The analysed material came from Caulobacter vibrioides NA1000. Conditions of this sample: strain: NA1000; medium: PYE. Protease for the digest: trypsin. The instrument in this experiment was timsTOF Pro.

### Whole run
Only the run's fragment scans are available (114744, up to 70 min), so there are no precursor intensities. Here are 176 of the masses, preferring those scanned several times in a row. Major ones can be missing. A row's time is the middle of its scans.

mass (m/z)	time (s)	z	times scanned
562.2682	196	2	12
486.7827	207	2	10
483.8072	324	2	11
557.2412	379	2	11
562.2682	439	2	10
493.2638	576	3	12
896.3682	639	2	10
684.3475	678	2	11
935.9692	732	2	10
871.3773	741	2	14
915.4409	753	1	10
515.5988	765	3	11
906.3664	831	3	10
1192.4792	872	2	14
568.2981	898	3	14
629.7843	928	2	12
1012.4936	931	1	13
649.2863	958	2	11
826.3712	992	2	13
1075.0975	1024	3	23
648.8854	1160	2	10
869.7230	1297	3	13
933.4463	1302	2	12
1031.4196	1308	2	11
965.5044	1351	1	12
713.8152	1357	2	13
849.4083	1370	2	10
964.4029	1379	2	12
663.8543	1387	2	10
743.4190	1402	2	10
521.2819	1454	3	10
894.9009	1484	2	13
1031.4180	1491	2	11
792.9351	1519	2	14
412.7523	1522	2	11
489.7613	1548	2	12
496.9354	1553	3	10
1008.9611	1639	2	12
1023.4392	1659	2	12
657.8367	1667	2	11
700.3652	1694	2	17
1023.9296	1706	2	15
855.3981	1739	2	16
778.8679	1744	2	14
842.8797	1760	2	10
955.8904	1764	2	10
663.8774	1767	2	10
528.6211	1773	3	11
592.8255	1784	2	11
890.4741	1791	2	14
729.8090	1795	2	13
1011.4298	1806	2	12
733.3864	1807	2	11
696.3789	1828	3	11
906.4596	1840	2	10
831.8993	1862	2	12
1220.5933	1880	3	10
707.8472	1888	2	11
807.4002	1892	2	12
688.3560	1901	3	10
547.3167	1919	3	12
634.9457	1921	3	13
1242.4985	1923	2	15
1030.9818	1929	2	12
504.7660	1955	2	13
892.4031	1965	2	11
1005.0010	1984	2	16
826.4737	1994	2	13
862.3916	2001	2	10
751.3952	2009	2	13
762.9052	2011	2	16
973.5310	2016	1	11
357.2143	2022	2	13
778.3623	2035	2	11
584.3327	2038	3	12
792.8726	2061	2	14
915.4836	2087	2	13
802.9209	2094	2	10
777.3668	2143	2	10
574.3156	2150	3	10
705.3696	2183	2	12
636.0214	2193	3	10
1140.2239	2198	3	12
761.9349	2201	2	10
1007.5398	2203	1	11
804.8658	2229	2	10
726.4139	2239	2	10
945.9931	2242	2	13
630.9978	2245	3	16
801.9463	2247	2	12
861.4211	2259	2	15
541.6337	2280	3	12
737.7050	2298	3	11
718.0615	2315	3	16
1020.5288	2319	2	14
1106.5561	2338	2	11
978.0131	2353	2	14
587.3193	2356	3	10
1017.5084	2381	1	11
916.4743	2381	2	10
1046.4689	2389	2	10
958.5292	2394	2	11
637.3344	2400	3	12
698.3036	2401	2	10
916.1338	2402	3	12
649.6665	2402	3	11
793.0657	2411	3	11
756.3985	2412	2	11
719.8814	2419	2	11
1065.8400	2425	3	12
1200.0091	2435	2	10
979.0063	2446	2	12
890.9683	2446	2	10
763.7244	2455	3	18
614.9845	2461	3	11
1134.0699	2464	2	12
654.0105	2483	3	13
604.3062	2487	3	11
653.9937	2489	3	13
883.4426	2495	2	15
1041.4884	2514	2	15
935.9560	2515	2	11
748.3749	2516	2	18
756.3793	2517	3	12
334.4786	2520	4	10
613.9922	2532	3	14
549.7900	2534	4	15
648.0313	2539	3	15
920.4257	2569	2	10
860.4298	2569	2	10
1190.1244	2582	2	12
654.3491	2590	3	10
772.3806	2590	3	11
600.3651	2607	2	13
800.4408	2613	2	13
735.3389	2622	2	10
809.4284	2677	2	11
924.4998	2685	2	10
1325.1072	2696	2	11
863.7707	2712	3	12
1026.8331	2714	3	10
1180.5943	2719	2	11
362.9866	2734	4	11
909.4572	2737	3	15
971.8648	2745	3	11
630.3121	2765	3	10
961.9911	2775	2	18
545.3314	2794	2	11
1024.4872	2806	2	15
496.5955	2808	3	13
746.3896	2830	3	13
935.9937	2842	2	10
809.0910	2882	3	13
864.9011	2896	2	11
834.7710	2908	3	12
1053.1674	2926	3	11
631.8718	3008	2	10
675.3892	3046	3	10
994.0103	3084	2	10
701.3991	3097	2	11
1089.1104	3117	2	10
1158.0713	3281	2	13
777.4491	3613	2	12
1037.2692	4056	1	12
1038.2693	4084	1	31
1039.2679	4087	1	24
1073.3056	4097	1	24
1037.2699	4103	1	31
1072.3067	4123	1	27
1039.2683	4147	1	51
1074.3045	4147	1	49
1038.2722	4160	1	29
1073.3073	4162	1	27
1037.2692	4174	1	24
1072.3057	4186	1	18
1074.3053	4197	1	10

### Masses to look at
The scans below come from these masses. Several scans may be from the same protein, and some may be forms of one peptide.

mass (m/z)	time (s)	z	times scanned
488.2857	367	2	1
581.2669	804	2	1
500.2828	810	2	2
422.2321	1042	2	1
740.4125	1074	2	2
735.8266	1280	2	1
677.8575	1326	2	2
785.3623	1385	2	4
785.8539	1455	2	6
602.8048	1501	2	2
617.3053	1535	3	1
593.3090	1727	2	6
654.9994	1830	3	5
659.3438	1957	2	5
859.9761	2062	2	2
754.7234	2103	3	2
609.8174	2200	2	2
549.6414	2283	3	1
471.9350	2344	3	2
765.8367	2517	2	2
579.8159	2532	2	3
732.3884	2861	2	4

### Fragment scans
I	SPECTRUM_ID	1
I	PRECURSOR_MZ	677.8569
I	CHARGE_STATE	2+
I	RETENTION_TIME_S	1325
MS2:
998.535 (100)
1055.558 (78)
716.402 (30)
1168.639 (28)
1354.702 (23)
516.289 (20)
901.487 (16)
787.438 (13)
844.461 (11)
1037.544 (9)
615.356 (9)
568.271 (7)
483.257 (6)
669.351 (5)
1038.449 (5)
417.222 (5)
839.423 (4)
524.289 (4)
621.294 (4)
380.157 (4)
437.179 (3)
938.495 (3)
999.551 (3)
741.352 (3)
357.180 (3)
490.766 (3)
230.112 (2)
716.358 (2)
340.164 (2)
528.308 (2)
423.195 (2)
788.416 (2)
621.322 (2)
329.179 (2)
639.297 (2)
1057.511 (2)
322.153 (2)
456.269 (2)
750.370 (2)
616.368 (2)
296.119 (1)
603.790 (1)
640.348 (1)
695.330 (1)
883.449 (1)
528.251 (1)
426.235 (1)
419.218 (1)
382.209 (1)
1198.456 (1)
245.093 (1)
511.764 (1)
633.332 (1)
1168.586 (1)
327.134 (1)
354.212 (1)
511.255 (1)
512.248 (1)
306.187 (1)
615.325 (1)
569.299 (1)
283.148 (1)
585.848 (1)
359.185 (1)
What each peak is:
- 417.222: y3
- 516.289: y4
- 615.356: y5
- 716.402: y6
- 787.438: y7
- 844.461: y8
- 901.487: y9
- 998.535: y10
- 1055.558: y11
- 1168.639: y12
- 357.180: b4
- 511.255: b6
- 568.271: b7
- 839.423: b10
- 938.495: b11
- 490.766: y10-18^2+
- 1037.544: y11-18
- 633.332: y13-18^2+
- 621.294: b8-18
- 329.179: a4
- 483.257: a6
- 669.351: parent-17^2+
- 1354.702: parent
- 230.112: int GAT
First choice: ADIGPGGATVVNQR, confident

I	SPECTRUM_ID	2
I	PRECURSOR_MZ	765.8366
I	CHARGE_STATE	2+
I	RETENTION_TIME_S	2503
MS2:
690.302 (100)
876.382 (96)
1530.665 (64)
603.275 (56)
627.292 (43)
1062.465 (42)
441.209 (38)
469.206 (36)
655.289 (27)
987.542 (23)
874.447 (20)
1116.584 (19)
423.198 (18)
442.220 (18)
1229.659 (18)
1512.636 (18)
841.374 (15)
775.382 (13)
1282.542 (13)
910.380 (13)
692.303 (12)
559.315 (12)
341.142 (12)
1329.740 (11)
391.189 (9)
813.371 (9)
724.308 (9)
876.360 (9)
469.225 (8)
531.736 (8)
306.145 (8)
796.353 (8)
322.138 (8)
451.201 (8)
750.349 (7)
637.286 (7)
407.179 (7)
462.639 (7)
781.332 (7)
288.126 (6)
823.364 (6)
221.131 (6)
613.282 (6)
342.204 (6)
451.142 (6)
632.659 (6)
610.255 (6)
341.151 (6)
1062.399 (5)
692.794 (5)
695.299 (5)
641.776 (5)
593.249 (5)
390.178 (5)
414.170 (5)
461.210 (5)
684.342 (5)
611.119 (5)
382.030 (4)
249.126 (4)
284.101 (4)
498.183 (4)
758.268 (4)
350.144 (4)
What each peak is:
- 391.189: y3
- 603.275: y5
- 690.302: y6
- 876.382: y7
- 1062.465: y8
- 531.736: y8^2+
- 1282.542: y10
- 641.776: y10^2+
- 692.303: y11^2+
- 249.126: b2
- 306.145: b3
- 469.206: b4
- 655.289: b5
- 841.374: b6
- 451.201: b4-18
- 637.286: b5-18
- 823.364: b6-18
- 910.380: b7-18
- 221.131: a2
- 627.292: a5
- 813.371: a6
- 1530.665: parent
- 322.138: int TGY
- 593.249: int GYWW
First choice: FTGYWWSPDESR, confident
Probable co-eluting peptide: TVVLEIVDTEPSVK (2+), giving y7 775.382, y8 874.447, y9 987.542, y10 1116.584, y11 1229.659

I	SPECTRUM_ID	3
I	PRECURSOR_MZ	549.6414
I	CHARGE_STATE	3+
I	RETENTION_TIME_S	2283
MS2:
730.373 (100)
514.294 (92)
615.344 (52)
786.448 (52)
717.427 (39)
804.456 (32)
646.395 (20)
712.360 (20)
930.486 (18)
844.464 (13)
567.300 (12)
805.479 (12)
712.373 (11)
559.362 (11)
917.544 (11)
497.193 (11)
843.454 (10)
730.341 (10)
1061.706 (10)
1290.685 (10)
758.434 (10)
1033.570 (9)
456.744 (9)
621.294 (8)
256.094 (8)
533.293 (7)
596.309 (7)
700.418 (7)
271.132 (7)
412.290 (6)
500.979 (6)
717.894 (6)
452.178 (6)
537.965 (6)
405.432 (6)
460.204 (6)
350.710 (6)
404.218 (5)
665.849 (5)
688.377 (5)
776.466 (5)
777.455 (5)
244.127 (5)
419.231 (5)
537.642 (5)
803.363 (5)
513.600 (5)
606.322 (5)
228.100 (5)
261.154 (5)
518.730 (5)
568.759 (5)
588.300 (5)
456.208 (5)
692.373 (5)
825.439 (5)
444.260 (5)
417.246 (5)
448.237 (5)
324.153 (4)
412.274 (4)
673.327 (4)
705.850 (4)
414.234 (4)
What each peak is:
- 417.246: y3
- 514.294: y4
- 615.344: y5
- 730.373: y6
- 843.454: y7
- 930.486: y8
- 412.290: b4
- 559.362: b5
- 646.395: b6
- 717.427: b7
- 804.456: b8
- 917.544: b9
- 712.360: y6-18
- 825.439: y7-18
- 456.744: y8-18^2+
- 665.849: y12-18^2+
- 786.448: b8-18
- 776.466: a8
First choice: KVAIFSASIDTPIER, tentative / KVALFSASIDTPIER, tentative
Leucine and isoleucine cannot be told apart here.

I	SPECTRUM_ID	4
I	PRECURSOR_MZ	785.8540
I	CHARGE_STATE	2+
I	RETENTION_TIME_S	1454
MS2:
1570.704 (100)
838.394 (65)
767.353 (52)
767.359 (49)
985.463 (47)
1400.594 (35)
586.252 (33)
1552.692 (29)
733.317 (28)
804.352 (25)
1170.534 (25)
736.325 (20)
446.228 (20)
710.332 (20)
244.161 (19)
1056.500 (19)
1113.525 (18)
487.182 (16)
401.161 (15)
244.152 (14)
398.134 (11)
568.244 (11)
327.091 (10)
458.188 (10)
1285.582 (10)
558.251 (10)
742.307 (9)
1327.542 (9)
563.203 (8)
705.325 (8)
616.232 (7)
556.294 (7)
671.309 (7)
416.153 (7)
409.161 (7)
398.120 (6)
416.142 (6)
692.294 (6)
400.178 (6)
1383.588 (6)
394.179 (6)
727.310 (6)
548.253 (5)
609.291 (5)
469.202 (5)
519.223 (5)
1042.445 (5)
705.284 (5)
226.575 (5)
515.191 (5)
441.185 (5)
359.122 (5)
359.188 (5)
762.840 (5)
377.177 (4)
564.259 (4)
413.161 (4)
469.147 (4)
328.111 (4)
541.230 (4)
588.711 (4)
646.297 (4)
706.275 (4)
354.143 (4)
What each peak is:
- 359.188: y3
- 446.228: y4
- 609.291: y5
- 710.332: y6
- 767.359: y7
- 838.394: y8
- 985.463: y9
- 1056.500: y10
- 1113.525: y11
- 1170.534: y12
- 1285.582: y13
- 1400.594: y14
- 736.325: y15^2+
- 401.161: b4
- 458.188: b5
- 586.252: b7
- 733.317: b8
- 804.352: b9
- 1327.542: b14
- 548.253: y11-18^2+
- 1383.588: y14-17
- 692.294: y14-17^2+
- 727.310: y15-18^2+
- 568.244: b7-18
- 558.251: a7
- 705.325: a8
- 1570.704: parent
- 359.122: int ADN(+0.98)G
First choice: VADN(+0.98)GGAFAGTYSDPK, confident

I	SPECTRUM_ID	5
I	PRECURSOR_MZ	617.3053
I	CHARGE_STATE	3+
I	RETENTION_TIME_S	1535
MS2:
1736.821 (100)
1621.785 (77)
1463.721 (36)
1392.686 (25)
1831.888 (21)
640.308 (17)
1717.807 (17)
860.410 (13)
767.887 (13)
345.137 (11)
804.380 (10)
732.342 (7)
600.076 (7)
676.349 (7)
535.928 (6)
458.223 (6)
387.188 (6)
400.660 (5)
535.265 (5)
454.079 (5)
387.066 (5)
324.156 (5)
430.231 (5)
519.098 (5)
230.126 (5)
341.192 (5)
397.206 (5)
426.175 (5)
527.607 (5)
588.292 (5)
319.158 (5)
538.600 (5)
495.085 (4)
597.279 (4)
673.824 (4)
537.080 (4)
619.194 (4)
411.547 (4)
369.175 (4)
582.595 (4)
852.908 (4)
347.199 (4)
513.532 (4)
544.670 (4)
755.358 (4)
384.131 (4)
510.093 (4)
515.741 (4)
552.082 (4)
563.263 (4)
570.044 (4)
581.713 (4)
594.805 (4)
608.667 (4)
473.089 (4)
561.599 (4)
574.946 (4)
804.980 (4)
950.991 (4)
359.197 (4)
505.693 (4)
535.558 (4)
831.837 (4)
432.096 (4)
What each peak is:
- 347.199: y3
- 563.263: y5
- 676.349: y6
- 640.308: y12^2+
- 1392.686: y13
- 1463.721: y14
- 767.887: y15^2+
- 1621.785: y16
- 1736.821: y17
- 387.188: b4
- 458.223: b5
- 860.410: y17-17^2+
- 369.175: b4-18
- 430.231: a5
First choice: IDSAALSSGDKELSEAEK, confident

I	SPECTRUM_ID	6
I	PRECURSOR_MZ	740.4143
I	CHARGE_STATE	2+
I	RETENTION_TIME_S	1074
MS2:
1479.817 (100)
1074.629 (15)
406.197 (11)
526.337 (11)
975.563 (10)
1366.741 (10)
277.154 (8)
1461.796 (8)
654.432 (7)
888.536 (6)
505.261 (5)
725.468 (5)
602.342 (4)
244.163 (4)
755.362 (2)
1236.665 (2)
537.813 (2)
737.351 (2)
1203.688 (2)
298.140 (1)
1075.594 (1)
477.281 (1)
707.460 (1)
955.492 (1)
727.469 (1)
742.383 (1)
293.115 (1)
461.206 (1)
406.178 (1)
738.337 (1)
What each peak is:
- 244.163: y2
- 526.337: y5
- 654.432: y6
- 725.468: y7
- 888.536: y8
- 975.563: y9
- 1074.629: y10
- 537.813: y10^2+
- 1203.688: y11
- 602.342: y11^2+
- 1366.741: y12
- 277.154: b2
- 406.197: b3
- 505.261: b4
- 755.362: b6
- 1236.665: b11
- 737.351: b6-18
- 1479.817: parent
- 293.115: int YE
First choice: LYEVSYAKPGKPK, confident

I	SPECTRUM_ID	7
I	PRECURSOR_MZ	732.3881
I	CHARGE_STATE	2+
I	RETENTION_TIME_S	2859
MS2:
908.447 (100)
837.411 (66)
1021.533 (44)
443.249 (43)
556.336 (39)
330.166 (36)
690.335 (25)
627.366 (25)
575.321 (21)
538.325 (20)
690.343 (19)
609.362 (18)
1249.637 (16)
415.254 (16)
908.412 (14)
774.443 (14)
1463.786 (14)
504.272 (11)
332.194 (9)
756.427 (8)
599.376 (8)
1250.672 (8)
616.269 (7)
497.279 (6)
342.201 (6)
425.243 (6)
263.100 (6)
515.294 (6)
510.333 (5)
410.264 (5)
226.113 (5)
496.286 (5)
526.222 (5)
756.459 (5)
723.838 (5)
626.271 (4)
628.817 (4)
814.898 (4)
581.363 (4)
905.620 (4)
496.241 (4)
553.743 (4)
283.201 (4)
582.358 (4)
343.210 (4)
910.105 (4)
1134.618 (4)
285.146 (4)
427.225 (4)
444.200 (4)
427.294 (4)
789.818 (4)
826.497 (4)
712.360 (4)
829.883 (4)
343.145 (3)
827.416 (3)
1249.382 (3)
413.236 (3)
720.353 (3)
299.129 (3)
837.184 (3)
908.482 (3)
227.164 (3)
What each peak is:
- 332.194: y4
- 504.272: y6
- 575.321: y7
- 690.343: y8
- 837.411: y9
- 908.447: y10
- 1021.533: y11
- 1134.618: y12
- 1249.637: y13
- 330.166: b3
- 443.249: b4
- 556.336: b5
- 627.366: b6
- 774.443: b7
- 425.243: b4-18
- 538.325: b5-18
- 609.362: b6-18
- 756.427: b7-18
- 415.254: a4
- 599.376: a6
- 1463.786: parent
- 342.201: int LDL
First choice: TLDLLAFDAATGAGK, confident

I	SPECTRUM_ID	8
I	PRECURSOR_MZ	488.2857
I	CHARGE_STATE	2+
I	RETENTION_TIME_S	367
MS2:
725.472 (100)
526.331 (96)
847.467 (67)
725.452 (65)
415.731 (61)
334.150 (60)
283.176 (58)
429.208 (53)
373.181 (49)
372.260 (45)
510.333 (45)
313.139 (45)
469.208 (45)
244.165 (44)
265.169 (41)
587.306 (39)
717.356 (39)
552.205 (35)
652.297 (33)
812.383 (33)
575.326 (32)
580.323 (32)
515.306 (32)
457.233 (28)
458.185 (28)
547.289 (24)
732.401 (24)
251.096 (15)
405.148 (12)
Relative to scan 6, the neutral mass is about 504.26 Da lighter. Shared peaks include scan 6's y2, y5 and y7. Moved by the same mass: that scan's b11 to 732.401 (b7 here).
What each peak is:
- 244.165: y2
- 372.260: y3
- 526.331: y5
- 725.472: y7
- 547.289: b5
- 732.401: b7
- 283.176: int KPG
First choice: SYAKPGKPK, confident

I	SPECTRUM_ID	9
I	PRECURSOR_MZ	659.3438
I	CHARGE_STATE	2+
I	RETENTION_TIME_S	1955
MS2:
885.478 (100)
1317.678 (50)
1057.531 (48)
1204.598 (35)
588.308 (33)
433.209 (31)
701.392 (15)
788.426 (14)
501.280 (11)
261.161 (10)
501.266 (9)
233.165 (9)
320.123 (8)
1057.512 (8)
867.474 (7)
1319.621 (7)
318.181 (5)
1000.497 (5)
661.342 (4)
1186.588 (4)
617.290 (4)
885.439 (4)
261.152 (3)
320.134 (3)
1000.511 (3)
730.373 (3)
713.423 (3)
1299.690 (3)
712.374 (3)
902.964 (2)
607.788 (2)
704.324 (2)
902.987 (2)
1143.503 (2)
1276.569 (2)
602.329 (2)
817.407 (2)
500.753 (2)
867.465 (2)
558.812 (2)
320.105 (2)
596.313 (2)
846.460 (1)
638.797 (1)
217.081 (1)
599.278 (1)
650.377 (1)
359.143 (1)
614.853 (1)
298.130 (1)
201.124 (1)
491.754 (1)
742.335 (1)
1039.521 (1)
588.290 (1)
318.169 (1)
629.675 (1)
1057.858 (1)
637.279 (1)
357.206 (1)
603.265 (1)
What each peak is:
- 501.280: y5
- 588.308: y6
- 701.392: y7
- 788.426: y8
- 885.478: y9
- 1000.511: y10
- 500.753: y10^2+
- 1057.531: y11
- 1204.598: y12
- 261.161: b2
- 318.181: b3
- 433.209: b4
- 617.290: b6
- 730.373: b7
- 817.407: b8
- 867.465: y9-18
- 491.754: y10-18^2+
- 1039.521: y11-18
- 1186.588: y12-18
- 599.278: b6-18
- 712.374: b7-18
- 233.165: a2
- 1317.678: parent
- 201.124: int SL
- 320.123: int FGD
First choice: IFGDPSLSGPTAR, confident

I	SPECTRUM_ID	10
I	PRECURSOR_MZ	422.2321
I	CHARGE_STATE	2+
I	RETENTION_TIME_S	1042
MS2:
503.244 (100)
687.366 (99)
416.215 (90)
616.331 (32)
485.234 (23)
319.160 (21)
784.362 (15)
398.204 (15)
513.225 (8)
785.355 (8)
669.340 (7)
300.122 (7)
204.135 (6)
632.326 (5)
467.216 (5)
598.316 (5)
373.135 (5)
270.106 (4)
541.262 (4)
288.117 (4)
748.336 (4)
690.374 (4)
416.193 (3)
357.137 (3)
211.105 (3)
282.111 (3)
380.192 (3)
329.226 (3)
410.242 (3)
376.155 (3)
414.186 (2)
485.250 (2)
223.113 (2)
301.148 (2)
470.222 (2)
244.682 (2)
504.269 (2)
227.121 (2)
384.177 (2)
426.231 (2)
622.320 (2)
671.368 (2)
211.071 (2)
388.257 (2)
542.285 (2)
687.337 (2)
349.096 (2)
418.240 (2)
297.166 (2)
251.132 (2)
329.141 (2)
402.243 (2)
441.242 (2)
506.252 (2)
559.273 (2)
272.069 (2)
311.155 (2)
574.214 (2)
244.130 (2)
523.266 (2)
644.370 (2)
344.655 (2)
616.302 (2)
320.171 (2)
What each peak is:
- 204.135: y2
- 319.160: y3
- 416.215: y4
- 503.244: y5
- 616.331: y6
- 687.366: y7
- 301.148: y3-18
- 398.204: y4-18
- 485.234: y5-18
- 598.316: y6-18
- 410.242: b5-18
- 622.320: b7-18
- 300.122: int SPD
First choice: GVALSPDGK, confident

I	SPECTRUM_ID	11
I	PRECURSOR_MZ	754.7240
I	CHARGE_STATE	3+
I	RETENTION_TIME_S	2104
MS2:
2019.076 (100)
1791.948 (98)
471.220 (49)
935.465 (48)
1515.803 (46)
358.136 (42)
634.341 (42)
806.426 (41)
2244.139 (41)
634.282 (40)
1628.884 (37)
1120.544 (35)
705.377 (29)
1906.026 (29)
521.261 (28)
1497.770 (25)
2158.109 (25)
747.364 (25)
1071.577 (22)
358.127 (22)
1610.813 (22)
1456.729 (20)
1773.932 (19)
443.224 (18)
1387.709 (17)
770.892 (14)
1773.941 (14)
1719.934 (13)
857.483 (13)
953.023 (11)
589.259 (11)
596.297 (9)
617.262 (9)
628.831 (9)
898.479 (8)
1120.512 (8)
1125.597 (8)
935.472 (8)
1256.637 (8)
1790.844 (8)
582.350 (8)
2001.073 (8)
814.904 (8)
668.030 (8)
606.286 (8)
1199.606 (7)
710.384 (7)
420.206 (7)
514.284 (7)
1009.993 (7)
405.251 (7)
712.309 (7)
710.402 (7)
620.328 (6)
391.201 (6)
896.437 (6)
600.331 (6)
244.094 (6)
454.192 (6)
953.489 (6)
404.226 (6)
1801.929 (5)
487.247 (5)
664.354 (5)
What each peak is:
- 420.206: y4
- 521.261: y5
- 634.341: y6
- 705.377: y7
- 806.426: y8
- 935.465: y9
- 1120.544: y12
- 596.297: y13^2+
- 1387.709: y15
- 1515.803: y16
- 1628.884: y17
- 1791.948: y18
- 953.023: y19^2+
- 2019.076: y20
- 244.094: b2
- 358.136: b3
- 471.220: b4
- 634.282: b5
- 747.364: b6
- 1071.577: b9
- 600.331: b11^2+
- 628.831: b12^2+
- 664.354: b13^2+
- 1456.729: b14
- 1773.941: y18-18
- 2001.073: y20-18
- 454.192: b4-17
- 617.262: b5-17
- 1125.597: b10-17
- 620.328: b12-17^2+
- 770.892: b15-17^2+
- 1610.813: b16-18
- 443.224: a4
- 606.286: a5
- 391.201: int NLY
- 405.251: int YIK
First choice: DQNLYIKPVAGGAETALTTDGK, confident

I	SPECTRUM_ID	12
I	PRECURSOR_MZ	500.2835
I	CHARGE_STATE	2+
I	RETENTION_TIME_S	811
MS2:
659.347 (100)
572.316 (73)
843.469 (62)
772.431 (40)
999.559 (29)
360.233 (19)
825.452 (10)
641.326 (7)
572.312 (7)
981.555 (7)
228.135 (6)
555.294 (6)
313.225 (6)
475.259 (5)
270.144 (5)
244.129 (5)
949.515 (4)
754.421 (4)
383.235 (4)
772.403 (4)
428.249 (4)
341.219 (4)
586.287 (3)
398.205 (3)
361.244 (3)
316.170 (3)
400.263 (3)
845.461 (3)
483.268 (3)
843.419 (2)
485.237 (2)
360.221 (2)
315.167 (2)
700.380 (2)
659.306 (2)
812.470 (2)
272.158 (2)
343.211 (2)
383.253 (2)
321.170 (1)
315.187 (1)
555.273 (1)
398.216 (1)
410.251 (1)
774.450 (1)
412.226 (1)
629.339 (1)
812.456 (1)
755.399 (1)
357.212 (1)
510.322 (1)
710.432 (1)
Compared with scan 10, this peptide measures about 156.10 Da heavier. Moved by the same mass: scan 10's y2 to 360.233 (y3 here), y3 to 475.259 (y4 here), y4 to 572.316 (y5 here), y5 to 659.347 (y6 here), y6 to 772.431 (y7 here).
What each peak is:
- 360.233: y3
- 475.259: y4
- 572.316: y5
- 659.347: y6
- 772.431: y7
- 843.469: y8
- 228.135: b3
- 341.219: b4
- 428.249: b5
- 825.452: b9
- 343.211: y3-17
- 555.294: y5-17
- 321.170: y6-18^2+
- 754.421: y7-18
- 755.399: y7-17
- 313.225: a4
- 999.559: parent
- 272.158: int ALS
- 398.205: int PDGK
First choice: GVALSPDGKR, confident

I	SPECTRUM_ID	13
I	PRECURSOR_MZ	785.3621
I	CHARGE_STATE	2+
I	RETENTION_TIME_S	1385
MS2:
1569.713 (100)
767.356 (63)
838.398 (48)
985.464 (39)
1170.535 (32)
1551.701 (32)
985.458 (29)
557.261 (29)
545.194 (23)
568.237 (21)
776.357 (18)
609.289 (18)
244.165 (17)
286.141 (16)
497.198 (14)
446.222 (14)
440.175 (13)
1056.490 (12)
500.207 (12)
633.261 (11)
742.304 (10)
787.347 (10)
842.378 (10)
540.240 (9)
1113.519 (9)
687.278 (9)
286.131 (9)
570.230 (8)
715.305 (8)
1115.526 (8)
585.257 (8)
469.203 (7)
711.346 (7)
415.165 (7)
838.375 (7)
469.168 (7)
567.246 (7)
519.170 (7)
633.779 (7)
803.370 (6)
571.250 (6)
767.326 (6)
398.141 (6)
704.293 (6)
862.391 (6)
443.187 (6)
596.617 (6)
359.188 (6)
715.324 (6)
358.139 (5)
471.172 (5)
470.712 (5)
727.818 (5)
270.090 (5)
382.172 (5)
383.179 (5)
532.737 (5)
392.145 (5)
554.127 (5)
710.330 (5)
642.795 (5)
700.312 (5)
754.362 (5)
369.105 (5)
Compared with scan 4, the neutral mass is about 0.98 Da lighter. Shared peaks include scan 4's y5, y6, y7, y8, y9, y10, y11 and y12. Shifted by that mass: that scan's b7 to 585.257, b9 to 803.370.
What each peak is:
- 244.165: y2
- 359.188: y3
- 446.222: y4
- 609.289: y5
- 710.330: y6
- 767.356: y7
- 838.398: y8
- 985.464: y9
- 1056.490: y10
- 1113.519: y11
- 557.261: y11^2+
- 1170.535: y12
- 642.795: y13^2+
- 700.312: y14^2+
- 286.141: b3
- 585.257: b7
- 803.370: b9
- 633.779: y13-18^2+
- 382.172: b4-18
- 440.175: b5-17
- 497.198: b6-17
- 567.246: b7-18
- 568.237: b7-17
- 715.305: b8-17
- 842.378: b10-18
- 776.357: parent-18^2+
- 1569.713: parent
First choice: VADNGGAFAGTYSDPK, confident

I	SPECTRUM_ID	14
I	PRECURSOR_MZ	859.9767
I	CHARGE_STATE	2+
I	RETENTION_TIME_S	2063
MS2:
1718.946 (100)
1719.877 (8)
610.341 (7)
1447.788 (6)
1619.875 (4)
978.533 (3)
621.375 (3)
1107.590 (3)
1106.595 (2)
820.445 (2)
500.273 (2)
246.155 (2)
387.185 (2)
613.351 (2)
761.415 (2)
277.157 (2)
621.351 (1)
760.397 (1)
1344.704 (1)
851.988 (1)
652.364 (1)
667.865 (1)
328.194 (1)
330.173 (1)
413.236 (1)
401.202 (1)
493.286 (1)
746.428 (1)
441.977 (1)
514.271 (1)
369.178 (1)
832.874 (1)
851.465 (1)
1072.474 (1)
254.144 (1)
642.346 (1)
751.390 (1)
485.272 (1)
What each peak is:
- 246.155: y2
- 621.375: y5
- 978.533: y8
- 1106.595: y10
- 610.341: y11^2+
- 667.865: y12^2+
- 1447.788: y13
- 1619.875: y15
- 500.273: b5
- 613.351: b6
- 328.194: y3-17
- 751.390: y14-17^2+
- 652.364: b7-18
- 851.465: parent-17^2+
- 1718.946: parent
- 401.202: int TALD
- 1107.590: y10 isotope
First choice: VTALDLGANKDIYVAR, confident

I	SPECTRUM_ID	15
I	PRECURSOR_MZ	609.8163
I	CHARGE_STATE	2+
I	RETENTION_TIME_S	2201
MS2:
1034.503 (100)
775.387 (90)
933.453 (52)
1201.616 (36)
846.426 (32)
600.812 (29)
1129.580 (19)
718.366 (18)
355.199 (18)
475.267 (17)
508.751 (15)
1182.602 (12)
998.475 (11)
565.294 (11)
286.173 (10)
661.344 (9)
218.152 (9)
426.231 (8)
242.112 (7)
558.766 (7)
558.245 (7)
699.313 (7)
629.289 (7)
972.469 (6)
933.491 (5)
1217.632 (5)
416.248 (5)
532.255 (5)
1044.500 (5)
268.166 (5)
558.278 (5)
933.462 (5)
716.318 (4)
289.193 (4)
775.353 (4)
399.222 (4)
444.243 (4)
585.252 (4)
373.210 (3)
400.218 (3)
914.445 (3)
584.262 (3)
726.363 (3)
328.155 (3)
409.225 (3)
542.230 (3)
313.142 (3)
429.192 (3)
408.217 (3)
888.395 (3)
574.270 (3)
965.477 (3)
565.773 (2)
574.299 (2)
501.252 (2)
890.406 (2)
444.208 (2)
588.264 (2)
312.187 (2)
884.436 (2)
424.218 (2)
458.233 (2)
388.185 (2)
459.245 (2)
What each peak is:
- 218.152: y2
- 289.193: y3
- 475.267: y4
- 661.344: y5
- 718.366: y6
- 775.387: y7
- 846.426: y8
- 933.462: y9
- 1034.503: y10
- 574.299: y11^2+
- 286.173: b3
- 373.210: b4
- 444.243: b5
- 558.278: b7
- 458.233: y4-17
- 508.751: y10-18^2+
- 1129.580: y11-18
- 565.294: y11-18^2+
- 268.166: b3-18
- 355.199: b4-18
- 426.231: b5-18
- 726.363: b8-18
- 416.248: a5
- 600.812: parent-18^2+
First choice: ALTSAGGWWAAK, confident

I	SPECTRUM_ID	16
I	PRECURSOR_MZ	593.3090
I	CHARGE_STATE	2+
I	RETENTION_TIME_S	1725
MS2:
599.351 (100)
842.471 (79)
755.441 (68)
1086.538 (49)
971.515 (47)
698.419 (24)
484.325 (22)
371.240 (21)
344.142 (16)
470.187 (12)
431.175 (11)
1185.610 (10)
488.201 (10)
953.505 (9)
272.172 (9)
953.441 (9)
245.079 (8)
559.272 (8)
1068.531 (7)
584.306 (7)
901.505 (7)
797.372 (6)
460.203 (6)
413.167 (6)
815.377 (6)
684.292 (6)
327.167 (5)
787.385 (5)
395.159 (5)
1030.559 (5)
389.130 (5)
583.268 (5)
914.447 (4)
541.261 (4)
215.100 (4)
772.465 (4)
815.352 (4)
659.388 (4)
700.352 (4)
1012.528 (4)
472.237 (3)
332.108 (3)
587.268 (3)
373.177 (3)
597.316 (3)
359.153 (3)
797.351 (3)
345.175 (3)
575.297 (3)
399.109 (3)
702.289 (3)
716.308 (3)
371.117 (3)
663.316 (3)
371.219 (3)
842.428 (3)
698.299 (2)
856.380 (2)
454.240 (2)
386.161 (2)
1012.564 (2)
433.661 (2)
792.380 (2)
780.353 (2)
What each peak is:
- 272.172: y2
- 371.240: y3
- 484.325: y4
- 599.351: y5
- 698.419: y6
- 755.441: y7
- 842.471: y8
- 971.515: y9
- 1086.538: y10
- 215.100: b2
- 344.142: b3
- 431.175: b4
- 488.201: b5
- 587.268: b6
- 702.289: b7
- 815.377: b8
- 914.447: b9
- 953.505: y9-18
- 1068.531: y10-18
- 413.167: b4-18
- 470.187: b5-18
- 797.372: b8-18
- 460.203: a5
- 559.272: a6
- 787.385: a8
- 584.306: parent-18^2+
- 1185.610: parent
- 245.079: int DE
- 332.108: int DES
- 359.153: int SGVD
- 389.130: int DESG
First choice: VDESGVDIVPR, confident

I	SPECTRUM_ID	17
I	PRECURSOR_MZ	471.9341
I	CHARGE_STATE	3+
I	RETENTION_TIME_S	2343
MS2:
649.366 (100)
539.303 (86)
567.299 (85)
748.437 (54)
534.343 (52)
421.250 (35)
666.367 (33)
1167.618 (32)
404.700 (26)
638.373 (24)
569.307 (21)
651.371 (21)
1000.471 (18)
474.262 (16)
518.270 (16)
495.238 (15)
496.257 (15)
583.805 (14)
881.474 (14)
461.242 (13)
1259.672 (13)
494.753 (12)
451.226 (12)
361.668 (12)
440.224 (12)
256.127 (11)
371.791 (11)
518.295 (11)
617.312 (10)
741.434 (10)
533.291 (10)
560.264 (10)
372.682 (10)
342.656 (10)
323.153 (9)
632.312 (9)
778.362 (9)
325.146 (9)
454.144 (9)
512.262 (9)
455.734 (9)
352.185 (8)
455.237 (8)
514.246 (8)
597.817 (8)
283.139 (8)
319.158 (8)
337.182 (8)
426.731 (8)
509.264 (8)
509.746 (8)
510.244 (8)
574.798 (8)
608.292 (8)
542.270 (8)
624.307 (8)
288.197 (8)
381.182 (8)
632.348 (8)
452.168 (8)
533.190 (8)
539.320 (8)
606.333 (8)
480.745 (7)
What each peak is:
- 421.250: y3
- 534.343: y4
- 649.366: y5
- 748.437: y6
- 496.257: b5
- 567.299: b6
- 666.367: b7
- 632.348: y5-17
- 539.303: a6
- 638.373: a7
- 283.139: int PNA
First choice: AGRPNAVVDLFVR, confident

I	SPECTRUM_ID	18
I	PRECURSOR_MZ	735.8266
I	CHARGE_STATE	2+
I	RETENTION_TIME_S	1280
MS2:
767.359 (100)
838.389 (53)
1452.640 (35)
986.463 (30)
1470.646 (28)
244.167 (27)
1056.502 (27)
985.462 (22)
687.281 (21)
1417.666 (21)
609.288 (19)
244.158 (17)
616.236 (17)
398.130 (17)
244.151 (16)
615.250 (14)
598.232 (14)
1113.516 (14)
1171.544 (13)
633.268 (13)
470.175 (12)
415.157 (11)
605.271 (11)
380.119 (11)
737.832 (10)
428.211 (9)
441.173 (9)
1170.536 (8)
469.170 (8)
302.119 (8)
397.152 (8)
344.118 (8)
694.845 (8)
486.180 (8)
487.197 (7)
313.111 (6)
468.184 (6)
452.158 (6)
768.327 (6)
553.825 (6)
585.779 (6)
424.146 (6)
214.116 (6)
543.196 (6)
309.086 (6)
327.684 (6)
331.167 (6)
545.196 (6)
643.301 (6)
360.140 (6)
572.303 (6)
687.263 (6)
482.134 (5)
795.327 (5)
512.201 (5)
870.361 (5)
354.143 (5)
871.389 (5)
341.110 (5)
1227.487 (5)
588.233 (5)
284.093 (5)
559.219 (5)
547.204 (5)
Against scan 13, the neutral mass is about 99.07 Da lighter. The peaks in common include scan 13's y2, y5, y7, y8, y9, y10, y11 and y12.
What each peak is:
- 244.167: y2
- 609.288: y5
- 767.359: y7
- 838.389: y8
- 985.462: y9
- 1056.502: y10
- 1113.516: y11
- 1170.536: y12
- 585.779: y12^2+
- 415.157: b5
- 633.268: b7
- 1227.487: b13
- 428.211: y4-18
- 341.110: b4-17
- 397.152: b5-18
- 398.130: b5-17
- 468.184: b6-18
- 469.170: b6-17
- 615.250: b7-18
- 616.236: b7-17
- 687.281: b8-17
- 605.271: a7
- 1470.646: parent
- 344.118: int DNGG
First choice: ADNGGAFAGTYSDPK, confident

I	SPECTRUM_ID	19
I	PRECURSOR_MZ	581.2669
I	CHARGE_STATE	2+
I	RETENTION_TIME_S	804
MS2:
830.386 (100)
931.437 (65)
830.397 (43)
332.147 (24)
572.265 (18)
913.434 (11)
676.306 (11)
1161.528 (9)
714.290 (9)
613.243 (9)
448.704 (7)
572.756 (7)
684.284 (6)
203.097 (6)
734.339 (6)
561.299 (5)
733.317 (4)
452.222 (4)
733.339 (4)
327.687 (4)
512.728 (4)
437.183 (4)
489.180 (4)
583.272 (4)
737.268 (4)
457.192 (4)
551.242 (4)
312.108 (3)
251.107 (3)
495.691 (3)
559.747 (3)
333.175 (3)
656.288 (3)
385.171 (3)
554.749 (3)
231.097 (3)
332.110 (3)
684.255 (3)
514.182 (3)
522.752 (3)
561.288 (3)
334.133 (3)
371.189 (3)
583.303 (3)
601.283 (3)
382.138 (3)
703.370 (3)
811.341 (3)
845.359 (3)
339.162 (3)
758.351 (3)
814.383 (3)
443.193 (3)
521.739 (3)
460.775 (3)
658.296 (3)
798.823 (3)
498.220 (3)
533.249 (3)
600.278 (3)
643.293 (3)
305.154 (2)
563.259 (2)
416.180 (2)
What each peak is:
- 333.175: y3
- 561.288: y5
- 676.306: y6
- 733.339: y7
- 830.386: y8
- 931.437: y9
- 231.097: b2
- 332.147: b3
- 658.296: y6-18
- 913.434: y9-18
- 521.739: y10-18^2+
- 811.341: b8-18
- 572.265: parent-18^2+
- 572.756: parent-17^2+
- 1161.528: parent
- 385.171: int ETPG
- 498.220: int PGDEV
- 613.243: int PGDEVD
First choice: TETPGDEVDAK, confident

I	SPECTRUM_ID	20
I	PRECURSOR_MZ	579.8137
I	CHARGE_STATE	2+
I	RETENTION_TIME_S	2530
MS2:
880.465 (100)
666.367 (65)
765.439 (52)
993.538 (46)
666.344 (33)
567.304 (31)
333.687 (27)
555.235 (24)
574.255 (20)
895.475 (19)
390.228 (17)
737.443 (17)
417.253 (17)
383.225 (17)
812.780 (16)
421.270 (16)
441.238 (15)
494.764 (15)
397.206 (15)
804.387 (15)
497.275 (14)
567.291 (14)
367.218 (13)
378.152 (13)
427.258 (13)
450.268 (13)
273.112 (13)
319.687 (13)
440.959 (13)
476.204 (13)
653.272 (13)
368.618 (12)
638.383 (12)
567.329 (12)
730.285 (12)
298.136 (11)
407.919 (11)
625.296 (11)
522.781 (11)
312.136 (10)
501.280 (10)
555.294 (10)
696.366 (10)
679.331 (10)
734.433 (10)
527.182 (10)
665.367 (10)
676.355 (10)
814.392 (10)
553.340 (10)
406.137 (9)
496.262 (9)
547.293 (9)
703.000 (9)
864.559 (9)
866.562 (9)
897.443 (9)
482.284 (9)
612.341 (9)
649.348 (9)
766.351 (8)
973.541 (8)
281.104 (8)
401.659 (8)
Against scan 17, this peptide measures about 255.17 Da lighter. Shared peaks include scan 17's b5, b6 and b7.
What each peak is:
- 496.262: b5
- 567.304: b6
- 666.367: b7
- 333.687: b7^2+
- 765.439: b8
- 383.225: b8^2+
- 880.465: b9
- 993.538: b10
- 497.275: b10^2+
- 649.348: b7-17
- 737.443: a8
- 427.258: int VVDL
First choice: AGRPNAVVDLF, fairly confident

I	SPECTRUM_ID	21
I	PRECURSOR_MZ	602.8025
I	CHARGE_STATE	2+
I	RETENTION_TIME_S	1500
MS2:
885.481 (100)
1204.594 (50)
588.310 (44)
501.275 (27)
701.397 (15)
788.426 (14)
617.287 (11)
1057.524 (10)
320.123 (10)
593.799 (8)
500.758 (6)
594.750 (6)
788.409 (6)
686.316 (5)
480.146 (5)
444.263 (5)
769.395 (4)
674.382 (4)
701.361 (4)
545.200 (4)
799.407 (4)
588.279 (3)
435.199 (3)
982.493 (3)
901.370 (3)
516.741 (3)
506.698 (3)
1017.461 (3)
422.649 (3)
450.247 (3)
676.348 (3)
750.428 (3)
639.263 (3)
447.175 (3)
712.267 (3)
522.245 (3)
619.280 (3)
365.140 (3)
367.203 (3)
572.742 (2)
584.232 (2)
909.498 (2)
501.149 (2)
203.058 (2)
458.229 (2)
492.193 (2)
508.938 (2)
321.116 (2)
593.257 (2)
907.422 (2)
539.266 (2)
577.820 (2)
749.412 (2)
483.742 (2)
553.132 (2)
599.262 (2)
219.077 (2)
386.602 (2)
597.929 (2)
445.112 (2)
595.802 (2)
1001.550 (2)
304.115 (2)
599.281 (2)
Against scan 9, this peptide measures about 113.08 Da lighter. Recurring here: scan 9's y5, y6, y7, y8, y9, y10^2+ and y11. Moved by the same mass: scan 9's b4 to 320.123 (b3 here), b7 to 617.287 (b6 here).
What each peak is:
- 444.263: y4
- 501.275: y5
- 588.310: y6
- 701.397: y7
- 788.426: y8
- 885.481: y9
- 500.758: y10^2+
- 1057.524: y11
- 320.123: b3
- 617.287: b6
- 982.493: y10-18
- 599.281: b6-18
- 686.316: b7-18
- 593.799: parent-18^2+
- 1204.594: parent
First choice: FGDPSLSGPTAR, confident

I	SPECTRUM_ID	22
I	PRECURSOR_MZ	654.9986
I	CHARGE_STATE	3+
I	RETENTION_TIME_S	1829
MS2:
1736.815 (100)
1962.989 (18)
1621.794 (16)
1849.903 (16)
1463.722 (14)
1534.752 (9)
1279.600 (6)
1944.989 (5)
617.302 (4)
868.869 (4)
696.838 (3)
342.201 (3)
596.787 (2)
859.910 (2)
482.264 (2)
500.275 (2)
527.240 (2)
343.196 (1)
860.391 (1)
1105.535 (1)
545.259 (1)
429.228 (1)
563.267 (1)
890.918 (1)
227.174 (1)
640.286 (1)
Compared with scan 5, this peptide measures about 113.08 Da heavier. The peaks in common include that scan's y5, y14, y16 and y17. Moved by the same mass, divided by the ion's charge: scan 5's b4 to 500.275 (b5 here), y12^2+ to 696.838 (y13^2+ here).
What each peak is:
- 563.267: y5
- 1105.535: y10
- 596.787: y11^2+
- 1279.600: y12
- 696.838: y13^2+
- 1463.722: y14
- 1534.752: y15
- 1621.794: y16
- 1736.815: y17
- 1849.903: y18
- 617.302: y18^3+
- 227.174: b2
- 342.201: b3
- 429.228: b4
- 500.275: b5
- 545.259: y5-18
- 859.910: y17-18^2+
- 860.391: y17-17^2+
- 482.264: b5-18
- 1962.989: parent
- 343.196: int SAAL
First choice: LIDSAALSSGDKELSEAEK, confident

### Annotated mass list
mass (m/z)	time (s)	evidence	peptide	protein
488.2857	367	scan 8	SYAKPGKPK	Xaa-pro dipeptidyl-peptidase (A0A0H3CBJ5)
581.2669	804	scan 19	TETPGDEVDAK	Xaa-pro dipeptidyl-peptidase (A0A0H3CBJ5)
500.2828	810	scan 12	GVALSPDGKR	Xaa-pro dipeptidyl-peptidase (A0A0H3CBJ5)
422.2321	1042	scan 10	GVALSPDGK	Xaa-pro dipeptidyl-peptidase (A0A0H3CBJ5)
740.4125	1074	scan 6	LYEVSYAKPGKPK	Xaa-pro dipeptidyl-peptidase (A0A0H3CBJ5)
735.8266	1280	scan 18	ADNGGAFAGTYSDPK	Xaa-pro dipeptidyl-peptidase (A0A0H3CBJ5)
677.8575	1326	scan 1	ADIGPGGATVVNQR	Xaa-pro dipeptidyl-peptidase (A0A0H3CBJ5)
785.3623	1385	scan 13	VADNGGAFAGTYSDPK	Xaa-pro dipeptidyl-peptidase (A0A0H3CBJ5)
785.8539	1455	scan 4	VADN(+0.98)GGAFAGTYSDPK	Xaa-pro dipeptidyl-peptidase (A0A0H3CBJ5)
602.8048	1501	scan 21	FGDPSLSGPTAR	Xaa-pro dipeptidyl-peptidase (A0A0H3CBJ5)
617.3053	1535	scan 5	IDSAALSSGDKELSEAEK	Xaa-pro dipeptidyl-peptidase (A0A0H3CBJ5)
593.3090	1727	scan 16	VDESGVDIVPR	Xaa-pro dipeptidyl-peptidase (A0A0H3CBJ5)
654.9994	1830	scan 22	LIDSAALSSGDKELSEAEK	Xaa-pro dipeptidyl-peptidase (A0A0H3CBJ5)
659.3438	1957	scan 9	IFGDPSLSGPTAR	Xaa-pro dipeptidyl-peptidase (A0A0H3CBJ5)
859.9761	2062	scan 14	VTALDLGANKDIYVAR	Xaa-pro dipeptidyl-peptidase (A0A0H3CBJ5)
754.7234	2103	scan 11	DQNLYIKPVAGGAETALTTDGK	Xaa-pro dipeptidyl-peptidase (A0A0H3CBJ5)
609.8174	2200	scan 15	ALTSAGGWWAAK	Xaa-pro dipeptidyl-peptidase (A0A0H3CBJ5)
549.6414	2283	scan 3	KVAIFSASIDTPIER (I or L uncertain)	Xaa-pro dipeptidyl-peptidase (A0A0H3CBJ5)
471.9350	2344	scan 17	AGRPNAVVDLFVR	Xaa-pro dipeptidyl-peptidase (A0A0H3CBJ5)
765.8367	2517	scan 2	FTGYWWSPDESR	Xaa-pro dipeptidyl-peptidase (A0A0H3CBJ5)
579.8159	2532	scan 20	AGRPNAVVDLF	Xaa-pro dipeptidyl-peptidase (A0A0H3CBJ5)
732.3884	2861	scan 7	TLDLLAFDAATGAGK	Xaa-pro dipeptidyl-peptidase (A0A0H3CBJ5)

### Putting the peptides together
- Scans 1, 2, 3, 4, 5, 6, 7, 8, 9, 10, 11, 12, 13, 14, 15, 16, 17, 18, 19, 20, 21 and 22: 21 peptides of Xaa-pro dipeptidyl-peptidase (CCNA_02237, A0A0H3CBJ5). These scans cover residues 29-51, 80-98, 145-155, 168-189, 208-219, 225-249, 253-265, 272-287, 308-322, 390-404 and 406-446 of its 738 residues.